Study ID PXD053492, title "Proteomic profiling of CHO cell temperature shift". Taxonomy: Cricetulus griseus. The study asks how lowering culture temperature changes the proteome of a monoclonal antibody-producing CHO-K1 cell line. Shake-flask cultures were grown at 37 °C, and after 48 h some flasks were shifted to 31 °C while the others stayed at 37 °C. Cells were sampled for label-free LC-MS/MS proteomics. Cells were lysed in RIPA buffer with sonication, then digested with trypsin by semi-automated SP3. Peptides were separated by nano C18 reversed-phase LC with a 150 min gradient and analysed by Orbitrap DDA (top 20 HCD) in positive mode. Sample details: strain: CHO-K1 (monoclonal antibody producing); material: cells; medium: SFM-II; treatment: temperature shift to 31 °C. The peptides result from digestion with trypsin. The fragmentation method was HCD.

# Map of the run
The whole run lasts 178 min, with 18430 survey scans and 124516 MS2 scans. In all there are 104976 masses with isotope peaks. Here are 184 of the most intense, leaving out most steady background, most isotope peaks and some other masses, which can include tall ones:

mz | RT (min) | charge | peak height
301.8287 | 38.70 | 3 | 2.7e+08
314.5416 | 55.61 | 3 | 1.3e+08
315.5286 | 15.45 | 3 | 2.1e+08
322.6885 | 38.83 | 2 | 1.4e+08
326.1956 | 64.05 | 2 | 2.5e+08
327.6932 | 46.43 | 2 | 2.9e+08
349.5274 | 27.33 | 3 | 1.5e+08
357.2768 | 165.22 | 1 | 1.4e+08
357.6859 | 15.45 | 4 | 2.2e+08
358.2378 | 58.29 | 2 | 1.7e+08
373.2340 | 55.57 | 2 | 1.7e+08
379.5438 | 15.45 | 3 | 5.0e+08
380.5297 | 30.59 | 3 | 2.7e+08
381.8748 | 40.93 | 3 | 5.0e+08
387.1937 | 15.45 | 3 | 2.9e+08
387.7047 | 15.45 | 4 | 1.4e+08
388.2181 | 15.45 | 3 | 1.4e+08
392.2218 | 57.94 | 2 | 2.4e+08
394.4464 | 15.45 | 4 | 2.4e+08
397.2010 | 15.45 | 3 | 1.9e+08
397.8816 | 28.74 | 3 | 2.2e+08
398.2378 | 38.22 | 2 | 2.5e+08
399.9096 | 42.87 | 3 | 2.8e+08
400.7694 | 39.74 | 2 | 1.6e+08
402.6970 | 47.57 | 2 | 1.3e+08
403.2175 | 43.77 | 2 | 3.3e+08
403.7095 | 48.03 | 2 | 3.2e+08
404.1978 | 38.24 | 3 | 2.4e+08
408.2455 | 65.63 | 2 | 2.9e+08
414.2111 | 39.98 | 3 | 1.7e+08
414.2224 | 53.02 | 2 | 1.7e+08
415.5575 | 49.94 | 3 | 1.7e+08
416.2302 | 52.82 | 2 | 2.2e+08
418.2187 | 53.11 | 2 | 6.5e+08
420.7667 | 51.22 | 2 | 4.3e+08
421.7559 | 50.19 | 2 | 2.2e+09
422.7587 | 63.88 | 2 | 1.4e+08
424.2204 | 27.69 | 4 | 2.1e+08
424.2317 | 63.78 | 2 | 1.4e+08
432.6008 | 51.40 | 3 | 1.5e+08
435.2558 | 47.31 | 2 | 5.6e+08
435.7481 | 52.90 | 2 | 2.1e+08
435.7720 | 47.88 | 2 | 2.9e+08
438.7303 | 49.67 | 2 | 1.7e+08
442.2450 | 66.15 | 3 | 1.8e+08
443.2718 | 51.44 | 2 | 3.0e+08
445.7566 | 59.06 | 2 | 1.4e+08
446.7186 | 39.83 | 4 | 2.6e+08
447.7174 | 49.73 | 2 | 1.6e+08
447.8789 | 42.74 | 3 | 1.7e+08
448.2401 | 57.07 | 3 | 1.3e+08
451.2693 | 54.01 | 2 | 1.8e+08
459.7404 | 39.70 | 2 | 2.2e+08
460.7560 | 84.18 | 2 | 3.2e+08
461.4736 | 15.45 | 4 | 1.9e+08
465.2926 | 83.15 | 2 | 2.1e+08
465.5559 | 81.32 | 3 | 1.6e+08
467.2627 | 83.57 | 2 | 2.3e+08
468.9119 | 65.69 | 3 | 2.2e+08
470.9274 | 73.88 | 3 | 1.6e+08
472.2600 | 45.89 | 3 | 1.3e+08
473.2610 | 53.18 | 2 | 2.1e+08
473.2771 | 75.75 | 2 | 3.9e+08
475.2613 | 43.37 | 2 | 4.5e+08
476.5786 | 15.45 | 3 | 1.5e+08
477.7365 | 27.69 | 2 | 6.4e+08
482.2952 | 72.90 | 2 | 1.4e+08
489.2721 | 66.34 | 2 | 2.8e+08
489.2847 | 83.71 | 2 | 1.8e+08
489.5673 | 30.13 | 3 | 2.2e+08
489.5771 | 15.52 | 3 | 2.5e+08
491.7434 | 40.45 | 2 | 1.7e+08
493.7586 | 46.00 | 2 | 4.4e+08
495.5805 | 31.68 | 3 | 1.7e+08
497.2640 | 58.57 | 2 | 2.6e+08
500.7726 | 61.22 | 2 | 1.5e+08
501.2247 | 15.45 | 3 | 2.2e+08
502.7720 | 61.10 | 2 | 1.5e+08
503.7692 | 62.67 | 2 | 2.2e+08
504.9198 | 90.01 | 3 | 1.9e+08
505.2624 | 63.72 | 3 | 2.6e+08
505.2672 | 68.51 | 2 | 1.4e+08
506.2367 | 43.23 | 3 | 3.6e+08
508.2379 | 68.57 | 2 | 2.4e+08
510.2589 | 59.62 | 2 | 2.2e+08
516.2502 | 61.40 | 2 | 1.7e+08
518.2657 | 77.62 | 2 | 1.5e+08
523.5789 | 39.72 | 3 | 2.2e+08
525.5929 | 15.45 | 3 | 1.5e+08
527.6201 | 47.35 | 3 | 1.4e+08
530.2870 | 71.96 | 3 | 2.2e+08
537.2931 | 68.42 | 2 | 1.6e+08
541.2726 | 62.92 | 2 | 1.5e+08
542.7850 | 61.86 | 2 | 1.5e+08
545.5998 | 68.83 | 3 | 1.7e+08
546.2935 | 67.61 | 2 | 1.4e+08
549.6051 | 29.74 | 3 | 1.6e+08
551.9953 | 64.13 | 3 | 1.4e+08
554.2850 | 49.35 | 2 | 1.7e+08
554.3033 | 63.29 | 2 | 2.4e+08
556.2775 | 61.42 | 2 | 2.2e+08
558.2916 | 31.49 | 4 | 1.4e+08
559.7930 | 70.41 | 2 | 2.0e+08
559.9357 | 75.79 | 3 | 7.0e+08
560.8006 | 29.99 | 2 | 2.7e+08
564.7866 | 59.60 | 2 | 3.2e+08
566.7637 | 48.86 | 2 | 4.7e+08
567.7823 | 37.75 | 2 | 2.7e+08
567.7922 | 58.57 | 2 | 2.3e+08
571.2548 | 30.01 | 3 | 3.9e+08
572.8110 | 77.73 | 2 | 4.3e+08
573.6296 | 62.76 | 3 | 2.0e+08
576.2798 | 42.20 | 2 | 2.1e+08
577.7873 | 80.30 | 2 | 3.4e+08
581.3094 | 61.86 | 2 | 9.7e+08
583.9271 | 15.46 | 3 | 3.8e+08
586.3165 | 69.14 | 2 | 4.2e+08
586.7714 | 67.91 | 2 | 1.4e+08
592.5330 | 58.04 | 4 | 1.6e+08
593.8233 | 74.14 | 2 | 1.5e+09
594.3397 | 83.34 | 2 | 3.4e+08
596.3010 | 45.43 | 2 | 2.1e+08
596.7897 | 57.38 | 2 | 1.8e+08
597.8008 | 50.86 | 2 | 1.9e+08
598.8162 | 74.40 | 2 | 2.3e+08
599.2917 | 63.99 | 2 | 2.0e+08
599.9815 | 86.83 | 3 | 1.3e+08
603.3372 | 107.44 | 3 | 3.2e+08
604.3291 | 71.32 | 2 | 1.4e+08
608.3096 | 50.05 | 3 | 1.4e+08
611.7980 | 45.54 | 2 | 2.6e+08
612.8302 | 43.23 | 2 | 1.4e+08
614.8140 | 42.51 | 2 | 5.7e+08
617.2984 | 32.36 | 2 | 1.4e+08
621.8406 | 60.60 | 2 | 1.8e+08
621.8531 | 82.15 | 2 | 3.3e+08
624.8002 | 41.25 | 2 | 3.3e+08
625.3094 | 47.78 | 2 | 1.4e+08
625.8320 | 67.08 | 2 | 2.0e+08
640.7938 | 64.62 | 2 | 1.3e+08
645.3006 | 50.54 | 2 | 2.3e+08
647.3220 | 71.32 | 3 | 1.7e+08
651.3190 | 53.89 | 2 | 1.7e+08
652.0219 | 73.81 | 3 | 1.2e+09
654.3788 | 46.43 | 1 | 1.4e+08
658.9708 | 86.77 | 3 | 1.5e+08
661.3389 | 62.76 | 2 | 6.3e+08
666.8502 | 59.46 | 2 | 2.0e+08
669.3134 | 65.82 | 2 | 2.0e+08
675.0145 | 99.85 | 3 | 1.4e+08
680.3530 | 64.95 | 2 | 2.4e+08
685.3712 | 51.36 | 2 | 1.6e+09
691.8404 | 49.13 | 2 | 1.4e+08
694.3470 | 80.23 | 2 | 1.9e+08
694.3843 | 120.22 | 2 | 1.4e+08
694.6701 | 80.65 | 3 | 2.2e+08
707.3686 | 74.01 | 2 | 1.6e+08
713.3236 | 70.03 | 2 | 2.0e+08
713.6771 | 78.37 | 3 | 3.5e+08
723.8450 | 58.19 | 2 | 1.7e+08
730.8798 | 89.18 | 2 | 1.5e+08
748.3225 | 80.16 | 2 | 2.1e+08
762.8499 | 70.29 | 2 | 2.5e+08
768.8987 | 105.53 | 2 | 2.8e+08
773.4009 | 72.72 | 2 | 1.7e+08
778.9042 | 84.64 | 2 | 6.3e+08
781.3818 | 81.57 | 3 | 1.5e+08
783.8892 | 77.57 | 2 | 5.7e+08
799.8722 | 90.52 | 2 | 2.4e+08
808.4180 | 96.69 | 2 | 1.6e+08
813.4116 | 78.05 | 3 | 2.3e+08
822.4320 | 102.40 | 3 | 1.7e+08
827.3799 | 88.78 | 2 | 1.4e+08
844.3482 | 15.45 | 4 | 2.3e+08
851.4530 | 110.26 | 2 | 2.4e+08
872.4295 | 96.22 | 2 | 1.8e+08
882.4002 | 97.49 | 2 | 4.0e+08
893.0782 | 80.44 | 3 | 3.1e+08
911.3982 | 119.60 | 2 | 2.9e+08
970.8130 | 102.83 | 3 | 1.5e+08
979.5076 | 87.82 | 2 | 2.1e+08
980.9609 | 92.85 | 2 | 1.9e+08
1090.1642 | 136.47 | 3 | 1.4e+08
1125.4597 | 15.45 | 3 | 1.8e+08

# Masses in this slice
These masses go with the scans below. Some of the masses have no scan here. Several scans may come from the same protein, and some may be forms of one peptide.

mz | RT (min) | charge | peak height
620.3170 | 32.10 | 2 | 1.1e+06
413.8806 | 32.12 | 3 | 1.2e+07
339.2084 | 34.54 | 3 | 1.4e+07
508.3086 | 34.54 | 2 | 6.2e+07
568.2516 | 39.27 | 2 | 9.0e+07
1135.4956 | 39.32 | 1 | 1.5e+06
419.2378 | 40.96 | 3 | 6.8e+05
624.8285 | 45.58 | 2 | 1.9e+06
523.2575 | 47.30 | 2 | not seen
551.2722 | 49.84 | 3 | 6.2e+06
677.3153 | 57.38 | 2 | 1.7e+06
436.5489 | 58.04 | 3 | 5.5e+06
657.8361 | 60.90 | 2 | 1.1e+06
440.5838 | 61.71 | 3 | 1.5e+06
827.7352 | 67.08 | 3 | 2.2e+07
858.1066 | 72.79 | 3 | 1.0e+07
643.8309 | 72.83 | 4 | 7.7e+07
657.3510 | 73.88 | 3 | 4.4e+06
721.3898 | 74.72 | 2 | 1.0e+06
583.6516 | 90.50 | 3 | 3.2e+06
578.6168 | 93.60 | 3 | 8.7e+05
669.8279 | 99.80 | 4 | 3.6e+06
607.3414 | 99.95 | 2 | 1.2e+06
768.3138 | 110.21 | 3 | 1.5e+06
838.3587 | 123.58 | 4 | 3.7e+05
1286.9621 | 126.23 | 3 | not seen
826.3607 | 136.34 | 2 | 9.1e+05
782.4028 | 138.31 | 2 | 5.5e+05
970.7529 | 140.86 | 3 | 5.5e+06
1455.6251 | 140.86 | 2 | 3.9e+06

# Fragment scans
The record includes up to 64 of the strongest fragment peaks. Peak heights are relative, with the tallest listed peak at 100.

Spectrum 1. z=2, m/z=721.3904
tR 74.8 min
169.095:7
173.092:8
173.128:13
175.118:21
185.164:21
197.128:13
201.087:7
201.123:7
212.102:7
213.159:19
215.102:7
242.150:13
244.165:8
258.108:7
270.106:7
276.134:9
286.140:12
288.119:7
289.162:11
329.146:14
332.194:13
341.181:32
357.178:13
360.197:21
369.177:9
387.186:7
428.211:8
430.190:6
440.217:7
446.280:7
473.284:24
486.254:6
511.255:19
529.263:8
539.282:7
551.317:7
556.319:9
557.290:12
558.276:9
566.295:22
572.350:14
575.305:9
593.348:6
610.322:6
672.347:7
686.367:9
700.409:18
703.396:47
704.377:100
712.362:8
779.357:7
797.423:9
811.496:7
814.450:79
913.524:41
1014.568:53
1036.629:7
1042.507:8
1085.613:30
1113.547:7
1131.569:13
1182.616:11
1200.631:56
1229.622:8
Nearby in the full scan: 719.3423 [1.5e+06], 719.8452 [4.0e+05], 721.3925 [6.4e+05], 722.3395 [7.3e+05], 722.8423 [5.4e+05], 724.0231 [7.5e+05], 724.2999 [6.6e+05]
Interpreted peaks:
ion	m/z
y1	175.118
y2	289.162
y3	360.197
y4	473.284
y5	572.350
y6	700.409
y7	814.450
y8	913.524
y9	1014.568
y10	1085.613
y11	1200.631
b3	242.150
b4	357.178
b5	428.211
b6	529.263
y7-NH3	797.423
y11-H2O	1182.616
b6-H2O	511.255
b7-H2O	610.322
int AT	173.092
int TV-CO	173.128
int VL-CO	185.164
int TV	201.123
int VL	213.159
int VD	215.102
int DAT-H2O	270.106
int AVD	286.140
int DAT	288.119
int VDAT	387.186
Peptide: AAVDATVNQVLANR (almost certain, 99%)
From: Protein disulfide-isomerase A6 (Pdia6, A0A8C2MCQ6)

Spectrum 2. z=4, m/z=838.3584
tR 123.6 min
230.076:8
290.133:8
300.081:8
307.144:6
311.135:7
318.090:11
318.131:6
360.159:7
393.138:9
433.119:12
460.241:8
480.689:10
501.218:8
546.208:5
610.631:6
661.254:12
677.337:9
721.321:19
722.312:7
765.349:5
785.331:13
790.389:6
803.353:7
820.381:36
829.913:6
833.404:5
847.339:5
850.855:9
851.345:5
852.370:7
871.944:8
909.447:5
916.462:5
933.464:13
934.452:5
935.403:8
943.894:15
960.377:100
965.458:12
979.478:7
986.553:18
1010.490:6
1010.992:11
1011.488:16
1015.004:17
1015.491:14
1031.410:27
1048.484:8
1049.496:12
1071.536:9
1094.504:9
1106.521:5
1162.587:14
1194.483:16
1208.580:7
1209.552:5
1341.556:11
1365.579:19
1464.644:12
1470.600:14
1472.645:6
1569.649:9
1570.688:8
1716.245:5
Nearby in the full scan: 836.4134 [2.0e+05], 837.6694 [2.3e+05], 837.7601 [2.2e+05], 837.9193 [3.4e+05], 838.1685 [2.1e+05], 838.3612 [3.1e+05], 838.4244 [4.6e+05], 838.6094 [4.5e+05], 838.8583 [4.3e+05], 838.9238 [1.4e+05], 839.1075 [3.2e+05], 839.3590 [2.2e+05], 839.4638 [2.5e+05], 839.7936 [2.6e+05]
Interpreted peaks:
ion	m/z
y2	307.144
y4	501.218
y5	661.254
y6	847.339
y7	960.377
y7++	480.689
y8	1031.410
y9	1194.483
y10	1341.556
y11	1470.600
y12	1569.649
y12++	785.331
y13++	850.855
y14++	943.894
b6	721.321
b7	820.381
b8	933.464
b9	1048.484
b12	1365.579
b13	1464.644
b7-NH3	803.353
int DSD-H2O	300.081
int DSD	318.090
int MVE	360.159
int DSDD	433.119
Peptide: DTFDKNVLDSDDVWMVEFYAP[Oxidation]WC[Carbamidomethyl]GHC[Carbamidomethyl]K (highly likely, 95%)
From: Protein disulfide-isomerase A6 (Pdia6, A0A8C2MCQ6)

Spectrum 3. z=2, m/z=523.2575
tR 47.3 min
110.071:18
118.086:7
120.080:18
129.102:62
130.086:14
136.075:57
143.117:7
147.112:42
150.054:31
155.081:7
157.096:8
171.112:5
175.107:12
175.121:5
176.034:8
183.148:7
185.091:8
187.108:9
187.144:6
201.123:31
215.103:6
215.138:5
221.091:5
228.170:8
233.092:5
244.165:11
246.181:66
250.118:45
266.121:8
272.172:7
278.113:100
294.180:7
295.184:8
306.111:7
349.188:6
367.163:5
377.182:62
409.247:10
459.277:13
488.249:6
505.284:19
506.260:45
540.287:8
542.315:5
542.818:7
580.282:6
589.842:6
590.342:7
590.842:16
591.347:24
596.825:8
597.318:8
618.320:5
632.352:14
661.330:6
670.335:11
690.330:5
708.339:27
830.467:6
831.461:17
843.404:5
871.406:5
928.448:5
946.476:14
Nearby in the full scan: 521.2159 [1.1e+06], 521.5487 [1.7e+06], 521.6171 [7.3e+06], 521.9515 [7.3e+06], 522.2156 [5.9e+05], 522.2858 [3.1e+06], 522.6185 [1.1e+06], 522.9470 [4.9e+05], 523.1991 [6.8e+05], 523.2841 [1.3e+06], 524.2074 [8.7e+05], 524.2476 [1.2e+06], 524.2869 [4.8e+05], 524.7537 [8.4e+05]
Interpreted peaks:
ion	m/z
y1	118.086
y2	175.107
b2	266.121
b6	580.282
b7	708.339
b8	871.406
y2-H2O	157.096
b7-H2O	690.330
a8	843.404
immonium H	110.071
immonium Y	136.075
Peptide: HQSLGGQYGV (more likely than not, 70%)
From: Protein disulfide-isomerase A6 (Pdia6, A0A8C2MCQ6), if the peptide is right

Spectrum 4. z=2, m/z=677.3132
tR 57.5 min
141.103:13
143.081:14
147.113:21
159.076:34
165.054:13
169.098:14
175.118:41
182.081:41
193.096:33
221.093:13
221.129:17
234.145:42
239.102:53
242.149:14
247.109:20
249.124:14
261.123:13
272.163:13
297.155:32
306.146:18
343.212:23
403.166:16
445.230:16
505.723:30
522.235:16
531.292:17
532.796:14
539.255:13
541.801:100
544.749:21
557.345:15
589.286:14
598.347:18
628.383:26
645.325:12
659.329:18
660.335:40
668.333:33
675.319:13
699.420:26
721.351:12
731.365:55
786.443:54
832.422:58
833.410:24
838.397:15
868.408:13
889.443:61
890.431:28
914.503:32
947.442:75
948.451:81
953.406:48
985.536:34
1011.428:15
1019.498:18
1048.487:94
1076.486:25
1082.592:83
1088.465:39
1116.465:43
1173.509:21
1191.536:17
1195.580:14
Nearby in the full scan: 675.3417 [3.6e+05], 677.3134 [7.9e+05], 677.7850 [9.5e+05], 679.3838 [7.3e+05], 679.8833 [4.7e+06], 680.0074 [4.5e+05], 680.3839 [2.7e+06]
Interpreted peaks:
ion	m/z
y1	175.118
y4	531.292
y5	660.335
y6	731.365
y7	832.422
y8	947.442
y9	1048.487
y10	1195.580
b2	159.076
b3	306.146
y10-H2O++	589.286
y8 iso1	948.451
Peptide: SAFTDTAEENIR (almost certain, 99%)
From: Sorting nexin-7 (H671_1g2680, A0A061IJP7)
Likely interfering peptide: SALPAQSAATLPAR/2 at m/z 677.37, with b3 272.163, y3 343.212, y5 557.345, y6 628.383, y7 699.420, y8 786.443, y9 914.503, y11 1082.592

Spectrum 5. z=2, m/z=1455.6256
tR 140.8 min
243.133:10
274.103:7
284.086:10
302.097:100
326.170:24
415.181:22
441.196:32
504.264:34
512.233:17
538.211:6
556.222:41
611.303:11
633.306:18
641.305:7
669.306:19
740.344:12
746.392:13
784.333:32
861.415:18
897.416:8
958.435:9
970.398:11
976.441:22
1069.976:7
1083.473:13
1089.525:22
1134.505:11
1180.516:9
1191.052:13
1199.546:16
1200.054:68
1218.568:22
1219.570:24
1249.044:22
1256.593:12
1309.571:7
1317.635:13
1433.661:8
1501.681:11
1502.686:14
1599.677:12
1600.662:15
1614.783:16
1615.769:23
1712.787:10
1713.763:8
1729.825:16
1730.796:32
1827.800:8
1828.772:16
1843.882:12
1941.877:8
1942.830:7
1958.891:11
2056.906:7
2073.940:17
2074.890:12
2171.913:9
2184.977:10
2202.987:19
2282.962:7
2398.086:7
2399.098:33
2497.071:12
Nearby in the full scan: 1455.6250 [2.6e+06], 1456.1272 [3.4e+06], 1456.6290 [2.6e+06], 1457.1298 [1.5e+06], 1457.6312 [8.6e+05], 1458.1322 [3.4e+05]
Interpreted peaks:
ion	m/z
y4	504.264
y5	633.306
y6	746.392
y7	861.415
y8	976.441
y9	1089.525
y10	1218.568
y11	1317.635
b3	302.097
b4	415.181
b5	512.233
b6	611.303
b7	740.344
b9	970.398
b10	1083.473
y2-H2O	243.133
y8-H2O	958.435
y13-H3PO4	1501.681
y14-H3PO4	1614.783
y21-H3PO4	2398.086
y21-H3PO4++	1199.546
b3-H2O	284.086
a3	274.103
int PVE	326.170
int PVED	441.196
int PVEDD	556.222
int PVEDDI	669.306
y10 iso1	1219.570
y13-H3PO4 iso1	1502.686
Peptide: DGELPVEDDIDLS[Phospho]DVELDDLEKDEL (highly likely, 95%)
From: Protein disulfide-isomerase A6 (Pdia6, A0A8C2MCQ6)

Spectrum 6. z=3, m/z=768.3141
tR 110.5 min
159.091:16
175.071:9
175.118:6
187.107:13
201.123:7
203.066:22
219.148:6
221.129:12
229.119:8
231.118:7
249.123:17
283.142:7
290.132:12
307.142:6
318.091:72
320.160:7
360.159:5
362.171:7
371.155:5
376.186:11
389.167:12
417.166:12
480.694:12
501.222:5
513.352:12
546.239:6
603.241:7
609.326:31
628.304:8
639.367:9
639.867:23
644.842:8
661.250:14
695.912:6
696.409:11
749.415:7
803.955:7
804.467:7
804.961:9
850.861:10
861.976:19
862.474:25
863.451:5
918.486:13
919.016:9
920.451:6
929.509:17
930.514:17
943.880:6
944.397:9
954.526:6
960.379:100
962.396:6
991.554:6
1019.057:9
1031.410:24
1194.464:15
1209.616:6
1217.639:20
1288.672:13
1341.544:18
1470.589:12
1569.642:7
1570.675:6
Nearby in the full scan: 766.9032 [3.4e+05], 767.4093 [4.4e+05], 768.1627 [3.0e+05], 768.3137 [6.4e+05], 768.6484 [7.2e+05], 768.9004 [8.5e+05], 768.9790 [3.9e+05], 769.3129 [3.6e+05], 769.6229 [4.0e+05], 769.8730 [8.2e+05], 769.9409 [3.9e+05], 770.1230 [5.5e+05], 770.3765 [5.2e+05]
Relative to scan 2, the neutral mass is about 1047.48 Da lighter. Recurring here: that scan's y7++, y8, y9, y10, y11, y12, y13++ and y14++. Moved by the same mass: that scan's b12 to 318.091 (b3 here), b13 to 417.166 (b4 here).
Interpreted peaks:
ion	m/z
y2	307.142
y4	501.222
y5	661.250
y7	960.379
y7++	480.694
y8	1031.410
y9	1194.464
y10	1341.544
y11	1470.589
y12	1569.642
y13++	850.861
y14++	943.880
b2	203.066
b3	318.091
b4	417.166
b5	603.241
b8	962.396
b8-H2O	944.397
a2	175.071
a4	389.167
int VE-CO	201.123
int VE	229.119
int MVE	360.159
int VEF	376.186
int WMVE	546.239
immonium W	159.091
Peptide: SDDVWMVEFYAP[Oxidation]WC[Carbamidomethyl]GHC[Carbamidomethyl]K (more likely than not, 65%); or SDDVWMVEFYAPW[Oxidation]C[Carbamidomethyl]GHC[Carbamidomethyl]K (less likely, 20%)
These differ only in where the modification sits.
From: Protein disulfide-isomerase A6 (Pdia6, A0A8C2MCQ6)

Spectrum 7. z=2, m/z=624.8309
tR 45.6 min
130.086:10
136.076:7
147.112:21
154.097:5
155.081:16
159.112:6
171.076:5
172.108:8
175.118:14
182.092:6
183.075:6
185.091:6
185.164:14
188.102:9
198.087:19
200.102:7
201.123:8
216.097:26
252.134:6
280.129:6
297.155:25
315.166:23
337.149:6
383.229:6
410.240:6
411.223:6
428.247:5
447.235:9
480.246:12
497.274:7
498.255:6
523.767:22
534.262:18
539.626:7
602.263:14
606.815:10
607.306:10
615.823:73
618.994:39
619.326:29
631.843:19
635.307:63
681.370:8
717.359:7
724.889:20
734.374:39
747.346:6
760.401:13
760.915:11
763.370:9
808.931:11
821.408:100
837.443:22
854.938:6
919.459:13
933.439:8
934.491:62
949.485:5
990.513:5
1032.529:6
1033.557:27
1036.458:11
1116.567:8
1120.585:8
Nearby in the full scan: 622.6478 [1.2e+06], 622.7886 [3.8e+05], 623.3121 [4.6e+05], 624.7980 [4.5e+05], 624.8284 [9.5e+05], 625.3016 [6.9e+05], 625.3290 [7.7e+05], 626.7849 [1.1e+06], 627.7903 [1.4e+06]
Interpreted peaks:
ion	m/z
y1	175.118
y4	447.235
y5	534.262
y6	635.307
y7	734.374
y8	821.408
y9	934.491
y10	1033.557
y11	1120.585
b2	216.097
b3	315.166
b4	428.247
y7-NH3	717.359
b2-H2O	198.087
b3-H2O	297.155
b4-H2O	410.240
b4-NH3	411.223
b5-H2O	497.274
b5-NH3	498.255
a2	188.102
precursor-H2O++	615.823
int LS	201.123
Peptide: QSVLSVTSSGQR (almost certain, 99%)
From: A-kinase anchor protein 1, mitochondrial (Akap1, A0A8C2LIQ2)

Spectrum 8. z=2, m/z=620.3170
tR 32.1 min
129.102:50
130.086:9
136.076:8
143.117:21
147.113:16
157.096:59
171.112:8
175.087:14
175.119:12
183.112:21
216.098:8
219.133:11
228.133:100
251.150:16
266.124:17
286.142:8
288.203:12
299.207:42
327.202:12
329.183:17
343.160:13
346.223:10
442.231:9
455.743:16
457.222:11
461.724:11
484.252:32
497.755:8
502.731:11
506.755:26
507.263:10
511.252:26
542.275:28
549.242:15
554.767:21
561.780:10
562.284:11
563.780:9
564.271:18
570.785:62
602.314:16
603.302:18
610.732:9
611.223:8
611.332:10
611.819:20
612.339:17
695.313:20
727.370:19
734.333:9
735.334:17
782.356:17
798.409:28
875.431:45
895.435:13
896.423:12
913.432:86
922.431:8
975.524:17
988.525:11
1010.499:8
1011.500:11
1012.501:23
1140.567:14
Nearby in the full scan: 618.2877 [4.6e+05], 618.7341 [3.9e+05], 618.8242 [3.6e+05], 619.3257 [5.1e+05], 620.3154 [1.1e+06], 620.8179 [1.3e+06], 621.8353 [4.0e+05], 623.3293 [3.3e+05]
Interpreted peaks:
ion	m/z
y2	219.133
y4	484.252
y5	612.339
y6	727.370
y7	798.409
y8	913.432
y8++	457.222
y9	1012.501
y9++	506.755
y10++	542.275
y11	1140.567
y11++	570.785
b2	157.096
b3	228.133
b4	327.202
b5	442.231
b10++	511.252
b11++	554.767
y3-H2O	329.183
y8-H2O	895.435
y8-NH3	896.423
y9-H2O++	497.755
y11-H2O++	561.780
b9-H2O	875.431
a2	129.102
a4	299.207
int AV-CO	143.117
int AV	171.112
int QS	216.098
int HQ	266.124
int GAVD	343.160
y11-H2O++ iso1	562.284
Peptide: VGAVDADKHQSL (almost certain, 99%)
From: Protein disulfide-isomerase A6 (Pdia6, A0A8C2MCQ6)

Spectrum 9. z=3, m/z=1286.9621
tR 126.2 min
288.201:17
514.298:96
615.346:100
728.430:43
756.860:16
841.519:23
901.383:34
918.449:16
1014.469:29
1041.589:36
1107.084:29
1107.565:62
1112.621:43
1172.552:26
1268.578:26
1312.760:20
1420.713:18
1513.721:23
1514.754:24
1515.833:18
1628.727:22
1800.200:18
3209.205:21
Interpreted peaks:
ion	m/z
y2	288.201
y4	514.298
y5	615.346
y6	728.430
y7	841.519
y9	1041.589
y10	1112.621
y12	1312.760
y21++	1107.084
b8	901.383
b9	1014.469
b14	1514.754
b15-NH3	1628.727
Peptide: C[Carbamidomethyl]VQAQEGQLTTQGLMPLGSQESSDSLAAEIITPEIR with an M+1 precursor (more likely than not, 70%); or C[Carbamidomethyl]VQAQEGQLTTQGLMPLGSQ[Deamidated]ESSDSLAAEIITPEIR (less likely, 15%)
The 1 Da shift has two readings: isotope or deamidation.
From: Protein Hook homolog 3 (A0A8C2LUY1)

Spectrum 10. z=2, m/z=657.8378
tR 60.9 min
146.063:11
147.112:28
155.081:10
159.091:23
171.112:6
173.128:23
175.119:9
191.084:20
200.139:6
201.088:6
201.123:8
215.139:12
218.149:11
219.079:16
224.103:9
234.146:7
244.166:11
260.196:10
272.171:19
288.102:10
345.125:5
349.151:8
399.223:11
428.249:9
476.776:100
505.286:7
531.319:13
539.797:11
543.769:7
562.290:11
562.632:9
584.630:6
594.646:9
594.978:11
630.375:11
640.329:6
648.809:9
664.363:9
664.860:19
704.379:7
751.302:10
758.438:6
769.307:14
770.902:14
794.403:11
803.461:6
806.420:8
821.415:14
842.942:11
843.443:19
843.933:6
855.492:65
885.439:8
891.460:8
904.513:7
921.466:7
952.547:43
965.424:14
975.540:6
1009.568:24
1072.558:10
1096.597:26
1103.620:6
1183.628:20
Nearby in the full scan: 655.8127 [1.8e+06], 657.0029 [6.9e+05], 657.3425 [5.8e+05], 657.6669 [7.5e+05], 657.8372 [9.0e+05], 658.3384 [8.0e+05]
Interpreted peaks:
ion	m/z
y1	147.112
y2	218.149
y6	630.375
y7	758.438
y8	855.492
y8++	428.249
y9	952.547
y9++	476.776
y10	1009.568
y10++	505.286
y11	1096.597
y12	1183.628
b2	219.079
y2-H2O	200.139
y2-NH3	201.123
y11-H2O++	539.797
b3-H2O	288.102
b4-H2O	345.125
a2	191.084
int GP	155.081
int VA	171.112
int AE	201.088
Peptide: MSSGPPQVAELAK (almost certain, 99%)
From: A-kinase anchor protein 1, mitochondrial (Akap1, A0A8C2LIQ2)

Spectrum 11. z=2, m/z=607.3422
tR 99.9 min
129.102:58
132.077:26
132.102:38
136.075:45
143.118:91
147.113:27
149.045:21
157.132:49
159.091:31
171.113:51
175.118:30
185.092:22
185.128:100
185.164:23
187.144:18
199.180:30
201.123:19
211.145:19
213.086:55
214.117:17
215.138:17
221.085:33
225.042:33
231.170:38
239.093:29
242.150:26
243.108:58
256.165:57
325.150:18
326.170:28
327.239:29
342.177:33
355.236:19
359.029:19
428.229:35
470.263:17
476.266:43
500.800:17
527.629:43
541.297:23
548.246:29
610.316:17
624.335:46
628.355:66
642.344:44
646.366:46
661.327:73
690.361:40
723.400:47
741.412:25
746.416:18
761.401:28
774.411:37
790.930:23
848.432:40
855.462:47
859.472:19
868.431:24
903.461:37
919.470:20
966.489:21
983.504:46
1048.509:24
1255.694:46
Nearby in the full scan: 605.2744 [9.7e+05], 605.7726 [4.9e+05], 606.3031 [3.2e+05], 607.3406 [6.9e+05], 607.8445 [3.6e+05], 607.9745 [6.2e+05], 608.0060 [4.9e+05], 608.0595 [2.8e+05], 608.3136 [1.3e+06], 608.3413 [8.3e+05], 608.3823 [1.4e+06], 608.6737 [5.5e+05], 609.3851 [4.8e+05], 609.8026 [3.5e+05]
Interpreted peaks:
ion	m/z
y1	132.102
y2	231.170
b2	185.128
b3	256.165
b4	355.236
b5	470.263
b6	541.297
b7	642.344
b8	741.412
b9	855.462
b10	983.504
b7-H2O	624.335
b8-H2O	723.400
b10-NH3	966.489
a2	157.132
a4	327.239
int AAV	242.150
int VNQ	342.177
Peptide: LAAVDATVNQVL (almost certain, 99%)
From: Protein disulfide-isomerase A6 (Pdia6, A0A8C2MCQ6)

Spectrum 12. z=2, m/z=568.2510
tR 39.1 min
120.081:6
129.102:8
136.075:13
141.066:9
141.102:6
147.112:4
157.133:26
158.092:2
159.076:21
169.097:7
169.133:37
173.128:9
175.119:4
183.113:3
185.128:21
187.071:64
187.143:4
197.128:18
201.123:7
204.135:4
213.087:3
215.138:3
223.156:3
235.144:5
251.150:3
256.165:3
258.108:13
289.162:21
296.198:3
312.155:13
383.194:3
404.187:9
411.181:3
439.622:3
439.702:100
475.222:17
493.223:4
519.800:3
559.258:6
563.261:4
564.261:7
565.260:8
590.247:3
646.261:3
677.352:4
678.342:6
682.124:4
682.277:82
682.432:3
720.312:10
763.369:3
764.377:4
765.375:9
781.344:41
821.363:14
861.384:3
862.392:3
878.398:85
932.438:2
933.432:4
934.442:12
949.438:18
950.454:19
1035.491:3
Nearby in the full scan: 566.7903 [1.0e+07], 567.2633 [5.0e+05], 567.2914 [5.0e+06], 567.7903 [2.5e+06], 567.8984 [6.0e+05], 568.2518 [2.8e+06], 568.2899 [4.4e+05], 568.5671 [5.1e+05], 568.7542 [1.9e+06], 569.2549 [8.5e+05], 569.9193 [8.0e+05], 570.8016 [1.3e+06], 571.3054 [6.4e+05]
Interpreted peaks:
ion	m/z
y1	175.119
y3	289.162
y4	404.187
y6	682.277
y7	781.344
y8	878.398
y8++	439.702
y9	949.438
y9++	475.222
b2	187.071
b3	258.108
y1-NH3	158.092
a2	159.076
int AP-CO	141.102
int AP	169.097
int PV-CO	169.133
int PV	197.128
int PVD	312.155
int APVD	383.194
int PVDYD	590.247
immonium Y	136.075
Peptide: GEAPVDYDGGR (almost certain, 99%)
From: Protein disulfide-isomerase A6 (Pdia6, A0A8C2MCQ6)

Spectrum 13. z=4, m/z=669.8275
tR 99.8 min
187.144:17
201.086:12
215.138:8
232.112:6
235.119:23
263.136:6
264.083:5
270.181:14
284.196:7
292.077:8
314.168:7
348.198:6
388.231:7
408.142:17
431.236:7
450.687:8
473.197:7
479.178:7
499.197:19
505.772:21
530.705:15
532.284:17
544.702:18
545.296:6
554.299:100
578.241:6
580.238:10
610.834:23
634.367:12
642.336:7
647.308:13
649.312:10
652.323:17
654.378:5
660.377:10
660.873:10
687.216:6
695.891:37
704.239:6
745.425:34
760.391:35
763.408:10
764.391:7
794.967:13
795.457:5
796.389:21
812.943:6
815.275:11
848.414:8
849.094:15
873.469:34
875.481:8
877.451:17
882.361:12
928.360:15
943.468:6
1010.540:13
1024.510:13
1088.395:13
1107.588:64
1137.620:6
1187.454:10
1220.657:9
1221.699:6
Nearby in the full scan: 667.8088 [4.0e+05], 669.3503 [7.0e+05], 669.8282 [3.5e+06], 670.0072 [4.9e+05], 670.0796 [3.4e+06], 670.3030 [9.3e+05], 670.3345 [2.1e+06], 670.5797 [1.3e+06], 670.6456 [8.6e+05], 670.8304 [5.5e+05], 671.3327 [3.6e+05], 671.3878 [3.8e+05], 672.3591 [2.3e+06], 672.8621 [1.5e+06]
Interpreted peaks:
ion	m/z
y5	431.236
y6	532.284
y7	647.308
y8	760.391
y9	873.469
y10	1010.540
y10++	505.772
y11	1107.588
y11++	554.299
y12	1220.657
y12++	610.834
y13++	660.377
y14++	695.891
y15++	745.425
y16++	794.967
y23+++	849.094
b2	292.077
b5	687.216
b6	815.275
b6++	408.142
b7	928.360
b8	1088.395
b8++	544.702
b9	1187.454
y11-H2O++	545.296
a2	264.083
int PH	235.119
int VVA	270.181
int AVL	284.196
y13++ iso1	660.873
Peptide: MC[Carbamidomethyl]EEHQLC[Carbamidomethyl]VVAVLPHILDTGAAGR (almost certain, 99%)
From: Protein disulfide-isomerase A6 (Pdia6, A0A8C2MCQ6)
Likely interfering peptide: EALFNEFVAAAR/2 at m/z 669.35, with b2 201.086, b3 314.168, y4 388.231, y6 634.367, y7 763.408, y8 877.451, y9 1024.510

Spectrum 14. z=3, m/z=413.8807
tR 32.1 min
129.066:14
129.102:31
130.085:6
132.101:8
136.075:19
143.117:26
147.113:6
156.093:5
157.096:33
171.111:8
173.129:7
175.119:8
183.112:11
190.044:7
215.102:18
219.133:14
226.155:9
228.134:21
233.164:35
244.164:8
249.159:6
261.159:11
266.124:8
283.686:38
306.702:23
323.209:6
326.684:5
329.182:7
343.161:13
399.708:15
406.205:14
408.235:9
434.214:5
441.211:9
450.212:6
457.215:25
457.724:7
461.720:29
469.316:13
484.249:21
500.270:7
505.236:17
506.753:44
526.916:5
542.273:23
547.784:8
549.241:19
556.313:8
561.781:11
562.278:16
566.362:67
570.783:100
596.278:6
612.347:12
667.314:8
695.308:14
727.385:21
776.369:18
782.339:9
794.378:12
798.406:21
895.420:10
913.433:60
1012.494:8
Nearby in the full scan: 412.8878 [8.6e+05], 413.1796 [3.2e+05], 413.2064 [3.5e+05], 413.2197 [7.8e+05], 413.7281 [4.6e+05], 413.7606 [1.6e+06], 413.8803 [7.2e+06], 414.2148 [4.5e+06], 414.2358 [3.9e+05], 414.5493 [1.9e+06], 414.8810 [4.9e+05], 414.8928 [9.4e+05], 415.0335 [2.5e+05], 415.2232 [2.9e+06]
The same neutral mass as scan 8, at another charge and at about the same time. Recurring here: scan 8's y5, y7, y8, y8++, y9, y9++, y10++ and y11++.
Interpreted peaks:
ion	m/z
y1	132.101
y2	219.133
y4	484.249
y5	612.347
y7	798.406
y7++	399.708
y8	913.433
y8++	457.215
y9	1012.494
y9++	506.753
y10++	542.273
y11++	570.783
b2	157.096
b3	228.134
y3-H2O	329.182
y8-H2O	895.420
y11-H2O++	561.781
y11-NH3++	562.278
a2	129.102
int GA	129.066
int AV-CO	143.117
int AV	171.111
int VD	215.102
int HQ	266.124
int GAVD	343.161
Peptide: VGAVDADKHQSL (almost certain, 99%)
From: Protein disulfide-isomerase A6 (Pdia6, A0A8C2MCQ6)

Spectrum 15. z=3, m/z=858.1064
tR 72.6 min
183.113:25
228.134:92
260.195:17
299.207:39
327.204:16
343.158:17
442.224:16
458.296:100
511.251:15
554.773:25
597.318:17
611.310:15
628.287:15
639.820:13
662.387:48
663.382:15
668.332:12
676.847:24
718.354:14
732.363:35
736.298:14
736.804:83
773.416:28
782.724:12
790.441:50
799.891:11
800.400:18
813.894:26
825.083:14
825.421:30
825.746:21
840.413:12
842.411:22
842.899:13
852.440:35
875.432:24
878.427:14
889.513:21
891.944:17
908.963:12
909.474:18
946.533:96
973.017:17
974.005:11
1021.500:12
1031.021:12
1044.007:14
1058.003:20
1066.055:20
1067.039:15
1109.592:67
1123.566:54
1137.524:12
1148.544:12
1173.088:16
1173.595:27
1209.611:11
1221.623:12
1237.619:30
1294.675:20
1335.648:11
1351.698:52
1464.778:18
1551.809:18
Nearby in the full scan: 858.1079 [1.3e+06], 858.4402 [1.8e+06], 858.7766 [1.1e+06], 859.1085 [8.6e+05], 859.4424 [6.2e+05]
Compared with scan 14, the neutral mass is about 1332.68 Da heavier. Shared peaks include scan 14's b3. Shifted by that mass, divided by the ion's charge: that scan's y1 to 1464.778 (y14 here), y2 to 1551.809 (y15 here), y7++ to 1066.055 (y20++ here), y8++ to 1123.566 (y21++ here), y9++ to 1173.088 (y22++ here).
Interpreted peaks:
ion	m/z
y2	260.195
y4	458.296
y6	662.387
y7	790.441
y8	889.513
y9	946.533
y10	1109.592
y12	1294.675
y13	1351.698
y14	1464.778
y15	1551.809
y17++	908.963
y18++	973.017
y20++	1066.055
y21++	1123.566
y22++	1173.088
y24+++	825.083
b3	228.134
b4	327.204
b5	442.224
b7	628.287
b10	1021.500
b10++	511.251
b11++	554.773
b12	1221.623
b12++	611.310
b13++	639.820
b14	1335.648
b14++	668.332
b15++	732.363
b16++	813.894
b17++	842.411
b18++	891.944
b21++	1058.003
y7-NH3	773.416
b9-H2O	875.432
b23-NH3++	1148.544
a4	299.207
precursor-NH3+++	852.440
int GAVD	343.158
y24+++ iso1	825.421
y22++ iso1	1173.595
Peptide: VGAVDADKHQSLGGQYGVQGFPTIK (almost certain, 99%)
From: Protein disulfide-isomerase A6 (Pdia6, A0A8C2MCQ6)

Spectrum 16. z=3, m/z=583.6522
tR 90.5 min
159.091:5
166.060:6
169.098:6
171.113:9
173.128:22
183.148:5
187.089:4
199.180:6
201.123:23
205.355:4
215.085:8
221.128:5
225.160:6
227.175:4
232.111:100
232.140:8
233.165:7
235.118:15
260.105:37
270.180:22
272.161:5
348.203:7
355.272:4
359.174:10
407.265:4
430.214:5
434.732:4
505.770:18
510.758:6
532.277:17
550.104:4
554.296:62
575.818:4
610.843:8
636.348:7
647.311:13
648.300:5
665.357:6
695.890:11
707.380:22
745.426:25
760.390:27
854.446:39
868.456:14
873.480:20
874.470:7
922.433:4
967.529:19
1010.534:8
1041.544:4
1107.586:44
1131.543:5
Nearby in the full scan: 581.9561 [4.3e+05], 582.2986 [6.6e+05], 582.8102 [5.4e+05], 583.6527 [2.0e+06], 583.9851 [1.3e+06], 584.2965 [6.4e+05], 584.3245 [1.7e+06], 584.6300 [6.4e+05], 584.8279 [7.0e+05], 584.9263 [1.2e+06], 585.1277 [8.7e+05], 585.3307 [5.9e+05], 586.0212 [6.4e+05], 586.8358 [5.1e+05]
Relative to scan 13, this peptide measures about 927.35 Da lighter. Shared peaks include that scan's y9, y10, y10++, y11, y11++, y12++, y14++ and y15++. Shifted by that mass: scan 13's b9 to 260.105 (b2 here).
Interpreted peaks:
ion	m/z
y2	232.140
y6	532.277
y7	647.311
y8	760.390
y9	873.480
y10	1010.534
y10++	505.770
y11	1107.586
y11++	554.296
y12++	610.843
y14++	695.890
y15++	745.426
b2	260.105
b3	359.174
b4	430.214
a2	232.111
int VA	171.113
int IL-CO	199.180
int IL	227.175
int PH	235.118
int VVA	270.180
int LPH	348.203
Peptide: C[Carbamidomethyl]VVAVLPHILDTGAAGR (almost certain, 99%)
From: Protein disulfide-isomerase A6 (Pdia6, A0A8C2MCQ6)

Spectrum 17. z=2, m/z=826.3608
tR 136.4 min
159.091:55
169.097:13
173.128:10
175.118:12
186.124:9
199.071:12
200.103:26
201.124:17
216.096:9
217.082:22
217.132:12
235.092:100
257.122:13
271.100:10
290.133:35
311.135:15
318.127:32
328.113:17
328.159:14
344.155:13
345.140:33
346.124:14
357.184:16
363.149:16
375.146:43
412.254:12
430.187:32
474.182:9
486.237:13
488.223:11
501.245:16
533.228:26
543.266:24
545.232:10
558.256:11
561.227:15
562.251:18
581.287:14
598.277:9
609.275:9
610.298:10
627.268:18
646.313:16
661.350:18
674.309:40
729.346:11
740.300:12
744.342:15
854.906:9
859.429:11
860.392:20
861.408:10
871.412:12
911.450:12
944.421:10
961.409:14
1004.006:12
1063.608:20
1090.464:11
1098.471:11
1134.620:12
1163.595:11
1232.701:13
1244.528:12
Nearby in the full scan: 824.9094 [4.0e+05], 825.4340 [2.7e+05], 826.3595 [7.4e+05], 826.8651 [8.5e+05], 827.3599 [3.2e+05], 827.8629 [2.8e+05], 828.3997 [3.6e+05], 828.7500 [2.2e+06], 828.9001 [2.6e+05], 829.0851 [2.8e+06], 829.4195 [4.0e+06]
Interpreted peaks:
ion	m/z
y2	235.092
y3	363.149
y6	562.251
b2	318.127
b3	375.146
b4	561.227
b5	674.309
b6	860.392
b8	1090.464
y2-H2O	217.082
y3-H2O	345.140
y3-NH3	346.124
y5-NH3	474.182
a2	290.133
a4	533.228
a5	646.313
int AQ	200.103
int QS	216.096
int GAQ	257.122
int AGAQ	328.159
int GAQS	344.155
int WGW	430.187
int WGWL	543.266
immonium W	159.091
Peptide: MWGWLWTEAGAQSE (almost certain, 99%)
From: Protein disulfide-isomerase A6 (Pdia6, A0A8C2MCQ6)

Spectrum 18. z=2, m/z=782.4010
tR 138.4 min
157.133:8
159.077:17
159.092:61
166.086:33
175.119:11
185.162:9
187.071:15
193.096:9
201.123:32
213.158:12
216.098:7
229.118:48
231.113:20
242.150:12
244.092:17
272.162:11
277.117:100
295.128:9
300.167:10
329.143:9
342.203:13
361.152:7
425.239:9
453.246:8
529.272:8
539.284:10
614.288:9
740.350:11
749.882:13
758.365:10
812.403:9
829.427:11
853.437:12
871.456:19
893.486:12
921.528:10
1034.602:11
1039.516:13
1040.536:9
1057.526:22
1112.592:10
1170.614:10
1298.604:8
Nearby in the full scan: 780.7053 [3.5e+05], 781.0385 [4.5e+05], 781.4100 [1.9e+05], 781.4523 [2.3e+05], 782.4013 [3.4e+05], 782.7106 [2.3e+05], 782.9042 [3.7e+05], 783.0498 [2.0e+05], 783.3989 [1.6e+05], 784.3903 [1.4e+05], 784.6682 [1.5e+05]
Interpreted peaks:
ion	m/z
y1	166.086
y2	295.128
y7	893.486
b2	229.118
b3	342.203
b7	758.365
b8	871.456
b9	1057.526
b10	1170.614
y2-H2O	277.117
b5-H2O	539.284
b7-H2O	740.350
b8-H2O	853.437
b9-H2O	1039.516
a2	201.123
int VI	213.158
int QS	216.098
int IQ	242.150
immonium W	159.092
Peptide: EVIQSNSLWLVEF (almost certain, 99%)
From: Protein disulfide-isomerase A6 (Pdia6, A0A8C2MCQ6)

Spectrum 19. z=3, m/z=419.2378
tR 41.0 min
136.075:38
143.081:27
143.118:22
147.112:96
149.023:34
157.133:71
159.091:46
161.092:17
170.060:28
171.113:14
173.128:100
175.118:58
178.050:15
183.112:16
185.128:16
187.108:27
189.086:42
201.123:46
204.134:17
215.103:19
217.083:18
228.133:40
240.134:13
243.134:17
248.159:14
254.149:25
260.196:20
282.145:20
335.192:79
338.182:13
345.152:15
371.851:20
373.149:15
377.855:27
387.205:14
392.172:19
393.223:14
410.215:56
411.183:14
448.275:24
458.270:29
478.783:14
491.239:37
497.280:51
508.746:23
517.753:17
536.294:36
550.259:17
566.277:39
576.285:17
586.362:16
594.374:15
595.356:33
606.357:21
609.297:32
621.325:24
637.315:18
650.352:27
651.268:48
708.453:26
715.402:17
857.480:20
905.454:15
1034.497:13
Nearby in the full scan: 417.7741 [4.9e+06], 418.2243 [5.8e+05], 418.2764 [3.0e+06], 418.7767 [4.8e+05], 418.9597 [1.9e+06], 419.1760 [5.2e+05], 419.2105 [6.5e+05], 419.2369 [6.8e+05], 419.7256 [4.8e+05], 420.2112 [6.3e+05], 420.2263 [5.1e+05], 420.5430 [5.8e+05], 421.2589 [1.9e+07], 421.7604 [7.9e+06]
Interpreted peaks:
ion	m/z
y1	175.118
y4	458.270
y5	586.362
y6	715.402
y8	857.480
y9++	478.783
y10++	536.294
b2	185.128
b3-H2O	282.145
a2	157.133
Peptide: AIDVAAEKPSVR (almost certain, 99%)
From: Protein-serine/threonine kinase (Bckdk, A0A3L7I1E7)

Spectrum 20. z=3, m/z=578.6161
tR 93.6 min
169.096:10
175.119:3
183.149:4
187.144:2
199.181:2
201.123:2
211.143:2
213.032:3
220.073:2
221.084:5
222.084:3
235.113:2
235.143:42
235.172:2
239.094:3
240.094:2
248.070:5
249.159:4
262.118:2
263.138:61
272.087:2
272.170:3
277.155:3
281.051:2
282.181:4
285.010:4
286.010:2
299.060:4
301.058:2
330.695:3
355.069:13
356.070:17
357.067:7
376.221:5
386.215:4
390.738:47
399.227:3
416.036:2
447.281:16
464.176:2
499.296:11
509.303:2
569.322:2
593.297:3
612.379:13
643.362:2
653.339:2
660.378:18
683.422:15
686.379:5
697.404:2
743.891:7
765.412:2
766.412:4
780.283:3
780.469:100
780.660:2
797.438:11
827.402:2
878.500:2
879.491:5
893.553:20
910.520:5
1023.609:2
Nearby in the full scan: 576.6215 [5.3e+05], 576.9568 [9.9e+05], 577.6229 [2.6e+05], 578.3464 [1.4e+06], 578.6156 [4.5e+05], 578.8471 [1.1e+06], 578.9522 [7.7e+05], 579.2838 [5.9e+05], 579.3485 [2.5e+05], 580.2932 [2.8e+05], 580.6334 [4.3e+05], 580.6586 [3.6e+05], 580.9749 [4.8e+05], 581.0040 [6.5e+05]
Interpreted peaks:
ion	m/z
y1	175.119
y5	660.378
y5++	330.695
y6	797.438
y6++	399.227
y7	910.520
y8	1023.609
y9++	569.322
y11++	686.379
y12++	743.891
b2	248.070
y5-NH3	643.362
a2	220.073
Peptide: SC[Carbamidomethyl]DSFNLLHPIFQR (highly likely, 90%)
From: UHRF1-binding protein 1-like isoform X1 (Uhrf1bp1l, A0A9J7F653)

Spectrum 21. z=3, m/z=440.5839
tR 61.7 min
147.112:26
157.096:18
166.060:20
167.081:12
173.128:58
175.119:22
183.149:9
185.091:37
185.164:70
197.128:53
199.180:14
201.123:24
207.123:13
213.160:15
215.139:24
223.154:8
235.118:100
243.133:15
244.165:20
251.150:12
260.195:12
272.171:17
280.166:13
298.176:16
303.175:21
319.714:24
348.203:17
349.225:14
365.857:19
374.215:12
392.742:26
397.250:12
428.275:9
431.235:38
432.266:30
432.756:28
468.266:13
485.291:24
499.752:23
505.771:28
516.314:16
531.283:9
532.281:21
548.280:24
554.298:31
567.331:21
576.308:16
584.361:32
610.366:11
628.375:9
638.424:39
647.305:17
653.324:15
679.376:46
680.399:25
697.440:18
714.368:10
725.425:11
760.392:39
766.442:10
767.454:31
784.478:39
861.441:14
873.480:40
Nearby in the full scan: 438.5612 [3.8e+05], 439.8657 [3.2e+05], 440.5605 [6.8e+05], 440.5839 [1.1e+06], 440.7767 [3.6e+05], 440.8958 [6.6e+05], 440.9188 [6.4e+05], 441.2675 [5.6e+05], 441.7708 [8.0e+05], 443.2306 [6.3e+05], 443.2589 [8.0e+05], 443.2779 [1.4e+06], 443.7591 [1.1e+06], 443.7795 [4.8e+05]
Compared with scan 16, the neutral mass is about 429.20 Da lighter. Recurring here: that scan's y6, y7, y8, y9, y10++ and y11++.
Interpreted peaks:
ion	m/z
y1	175.119
y3	303.175
y4	374.215
y5	431.235
y6	532.281
y7	647.305
y8	760.392
y9	873.480
y10++	505.771
y11++	554.298
b2	213.160
a2	185.164
int LPH	348.203
int PHILD	576.308
Peptide: VLPHILDTGAAGR (almost certain, 99%)
From: Protein disulfide-isomerase A6 (Pdia6, A0A8C2MCQ6)

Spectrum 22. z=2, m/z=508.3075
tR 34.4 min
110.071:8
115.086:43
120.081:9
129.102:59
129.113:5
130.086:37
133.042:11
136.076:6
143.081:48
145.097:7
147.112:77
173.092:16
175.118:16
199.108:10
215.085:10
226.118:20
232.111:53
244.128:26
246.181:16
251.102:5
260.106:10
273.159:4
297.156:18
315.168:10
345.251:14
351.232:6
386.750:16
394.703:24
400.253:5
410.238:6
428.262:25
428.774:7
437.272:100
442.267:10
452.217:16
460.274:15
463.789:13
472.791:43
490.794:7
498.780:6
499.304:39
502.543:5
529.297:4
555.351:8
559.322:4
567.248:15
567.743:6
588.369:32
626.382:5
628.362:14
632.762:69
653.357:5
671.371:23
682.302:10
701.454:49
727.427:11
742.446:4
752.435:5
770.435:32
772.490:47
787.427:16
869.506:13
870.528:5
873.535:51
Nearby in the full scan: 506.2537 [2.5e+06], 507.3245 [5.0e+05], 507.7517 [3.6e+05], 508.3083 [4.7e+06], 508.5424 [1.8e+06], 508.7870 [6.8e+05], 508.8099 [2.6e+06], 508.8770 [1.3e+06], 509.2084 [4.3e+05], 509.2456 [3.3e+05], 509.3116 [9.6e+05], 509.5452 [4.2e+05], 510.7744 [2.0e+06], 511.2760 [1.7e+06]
Interpreted peaks:
ion	m/z
y1	147.112
y2	246.181
y3	345.251
y4	460.274
y5	588.369
y6	701.454
y6++	351.232
y7	772.490
y7++	386.750
y8	873.535
y8++	437.272
y9++	472.791
b2	143.081
b3	244.128
b4	315.168
b7	671.371
b8	770.435
b9	869.506
y1-H2O	129.102
y1-NH3	130.086
y4-H2O	442.267
y9-H2O++	463.789
b3-H2O	226.118
b4-H2O	297.156
b5-H2O	410.238
b7-H2O	653.357
b8-H2O	752.435
a2	115.086
a8	742.446
precursor-H2O++	499.304
int AT-CO	145.097
int AT	173.092
Peptide: AATALKDVVK (almost certain, 99%)
From: Protein disulfide-isomerase A6 (Pdia6, A0A8C2MCQ6)

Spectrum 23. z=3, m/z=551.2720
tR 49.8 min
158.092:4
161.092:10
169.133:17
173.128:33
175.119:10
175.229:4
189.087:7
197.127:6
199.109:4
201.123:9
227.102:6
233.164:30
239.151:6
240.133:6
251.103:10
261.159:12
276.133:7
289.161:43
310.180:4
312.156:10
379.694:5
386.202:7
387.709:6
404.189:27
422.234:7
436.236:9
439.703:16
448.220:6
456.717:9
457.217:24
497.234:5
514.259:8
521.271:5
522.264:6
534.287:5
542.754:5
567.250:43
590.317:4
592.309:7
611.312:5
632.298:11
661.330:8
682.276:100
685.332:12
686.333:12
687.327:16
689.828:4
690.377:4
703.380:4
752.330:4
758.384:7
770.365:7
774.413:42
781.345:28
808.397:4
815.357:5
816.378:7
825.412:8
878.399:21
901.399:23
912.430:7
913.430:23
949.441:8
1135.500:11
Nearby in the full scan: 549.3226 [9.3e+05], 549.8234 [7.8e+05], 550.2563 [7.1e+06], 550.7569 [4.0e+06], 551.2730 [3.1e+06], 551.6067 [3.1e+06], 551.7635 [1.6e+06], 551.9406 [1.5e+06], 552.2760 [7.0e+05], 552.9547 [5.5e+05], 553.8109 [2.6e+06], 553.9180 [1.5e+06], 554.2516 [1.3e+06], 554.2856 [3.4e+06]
Relative to scan 12, the neutral mass is about 516.31 Da heavier. The peaks in common include that scan's y1, y3, y4, y6, y7, y8, y8++ and y9. Moved by the same mass: that scan's b2 to 703.380 (b6 here), b3 to 774.413 (b7 here).
Interpreted peaks:
ion	m/z
y1	175.119
y3	289.161
y4	404.189
y5	567.250
y6	682.276
y7	781.345
y8	878.399
y8++	439.703
y9	949.441
y11	1135.500
y12++	632.298
b2	261.159
b6	703.380
b7	774.413
b7++	387.709
b8++	436.236
y1-NH3	158.092
y13-H2O++	687.327
a2	233.164
int PV-CO	169.133
int PV	197.127
int FQ	276.133
int PVD	312.156
int KGEA	386.202
Peptide: IFQKGEAPVDYDGGR (almost certain, 99%)
From: Protein disulfide-isomerase A6 (Pdia6, A0A8C2MCQ6)

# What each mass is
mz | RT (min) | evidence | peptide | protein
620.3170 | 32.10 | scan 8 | VGAVDADKHQSL | Pdia6
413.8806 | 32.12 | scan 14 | VGAVDADKHQSL | Pdia6
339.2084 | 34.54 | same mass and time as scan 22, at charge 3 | AATALKDVVK | Pdia6
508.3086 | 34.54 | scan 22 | AATALKDVVK | Pdia6
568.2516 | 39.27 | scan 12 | GEAPVDYDGGR | Pdia6
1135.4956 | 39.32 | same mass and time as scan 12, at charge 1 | GEAPVDYDGGR | Pdia6
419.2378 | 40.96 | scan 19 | AIDVAAEKPSVR | Bckdk
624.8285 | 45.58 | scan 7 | QSVLSVTSSGQR | Akap1
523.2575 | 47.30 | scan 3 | HQSLGGQYGV (uncertain) | Pdia6, if the peptide is right
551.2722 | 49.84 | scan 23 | IFQKGEAPVDYDGGR | Pdia6
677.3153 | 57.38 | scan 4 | SAFTDTAEENIR | Sorting nexin-7 (A0A061IJP7)
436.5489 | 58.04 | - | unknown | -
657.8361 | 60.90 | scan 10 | MSSGPPQVAELAK | Akap1
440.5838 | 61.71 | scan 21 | VLPHILDTGAAGR | Pdia6
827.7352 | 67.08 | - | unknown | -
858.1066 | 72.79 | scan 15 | VGAVDADKHQSLGGQYGVQGFPTIK | Pdia6
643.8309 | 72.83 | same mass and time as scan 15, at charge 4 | VGAVDADKHQSLGGQYGVQGFPTIK | Pdia6
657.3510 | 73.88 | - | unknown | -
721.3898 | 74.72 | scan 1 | AAVDATVNQVLANR | Pdia6
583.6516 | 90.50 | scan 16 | C[Carbamidomethyl]VVAVLPHILDTGAAGR | Pdia6
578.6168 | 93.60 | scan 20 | SC[Carbamidomethyl]DSFNLLHPIFQR | Uhrf1bp1l
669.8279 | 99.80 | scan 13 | MC[Carbamidomethyl]EEHQLC[Carbamidomethyl]VVAVLPHILDTGAAGR | Pdia6
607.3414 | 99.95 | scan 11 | LAAVDATVNQVL | Pdia6
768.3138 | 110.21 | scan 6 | SDDVWMVEFYAP[Oxidation]WC[Carbamidomethyl]GHC[Carbamidomethyl]K (site uncertain) | Pdia6
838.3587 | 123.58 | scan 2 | DTFDKNVLDSDDVWMVEFYAP[Oxidation]WC[Carbamidomethyl]GHC[Carbamidomethyl]K | Pdia6
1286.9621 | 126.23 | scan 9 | C[Carbamidomethyl]VQAQEGQLTTQGLMPLGSQESSDSLAAEIITPEIR with an M+1 precursor (uncertain) | Protein Hook homolog 3 (A0A8C2LUY1)
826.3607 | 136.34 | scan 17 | MWGWLWTEAGAQSE | Pdia6
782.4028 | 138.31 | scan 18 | EVIQSNSLWLVEF | Pdia6
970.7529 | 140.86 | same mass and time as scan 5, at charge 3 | DGELPVEDDIDLS[Phospho]DVELDDLEKDEL | Pdia6
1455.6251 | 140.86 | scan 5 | DGELPVEDDIDLS[Phospho]DVELDDLEKDEL | Pdia6

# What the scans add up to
- Scans 1, 2, 5, 6, 8, 11, 12, 13, 14, 15, 16, 17, 18, 21, 22 and 23: 15 peptides of Protein disulfide-isomerase A6 (Pdia6, A0A8C2MCQ6). These scans cover residues 43-55, 73-107, 173-199, 222-236, 247-261, 295-318, 336-349 and 421-445 of its 445 residues. Scan 3 may belong here too.
- Scans 7 and 10: 2 peptides of A-kinase anchor protein 1, mitochondrial (Akap1, A0A8C2LIQ2). These scans cover residues 260-272 and 471-482 of its 878 residues.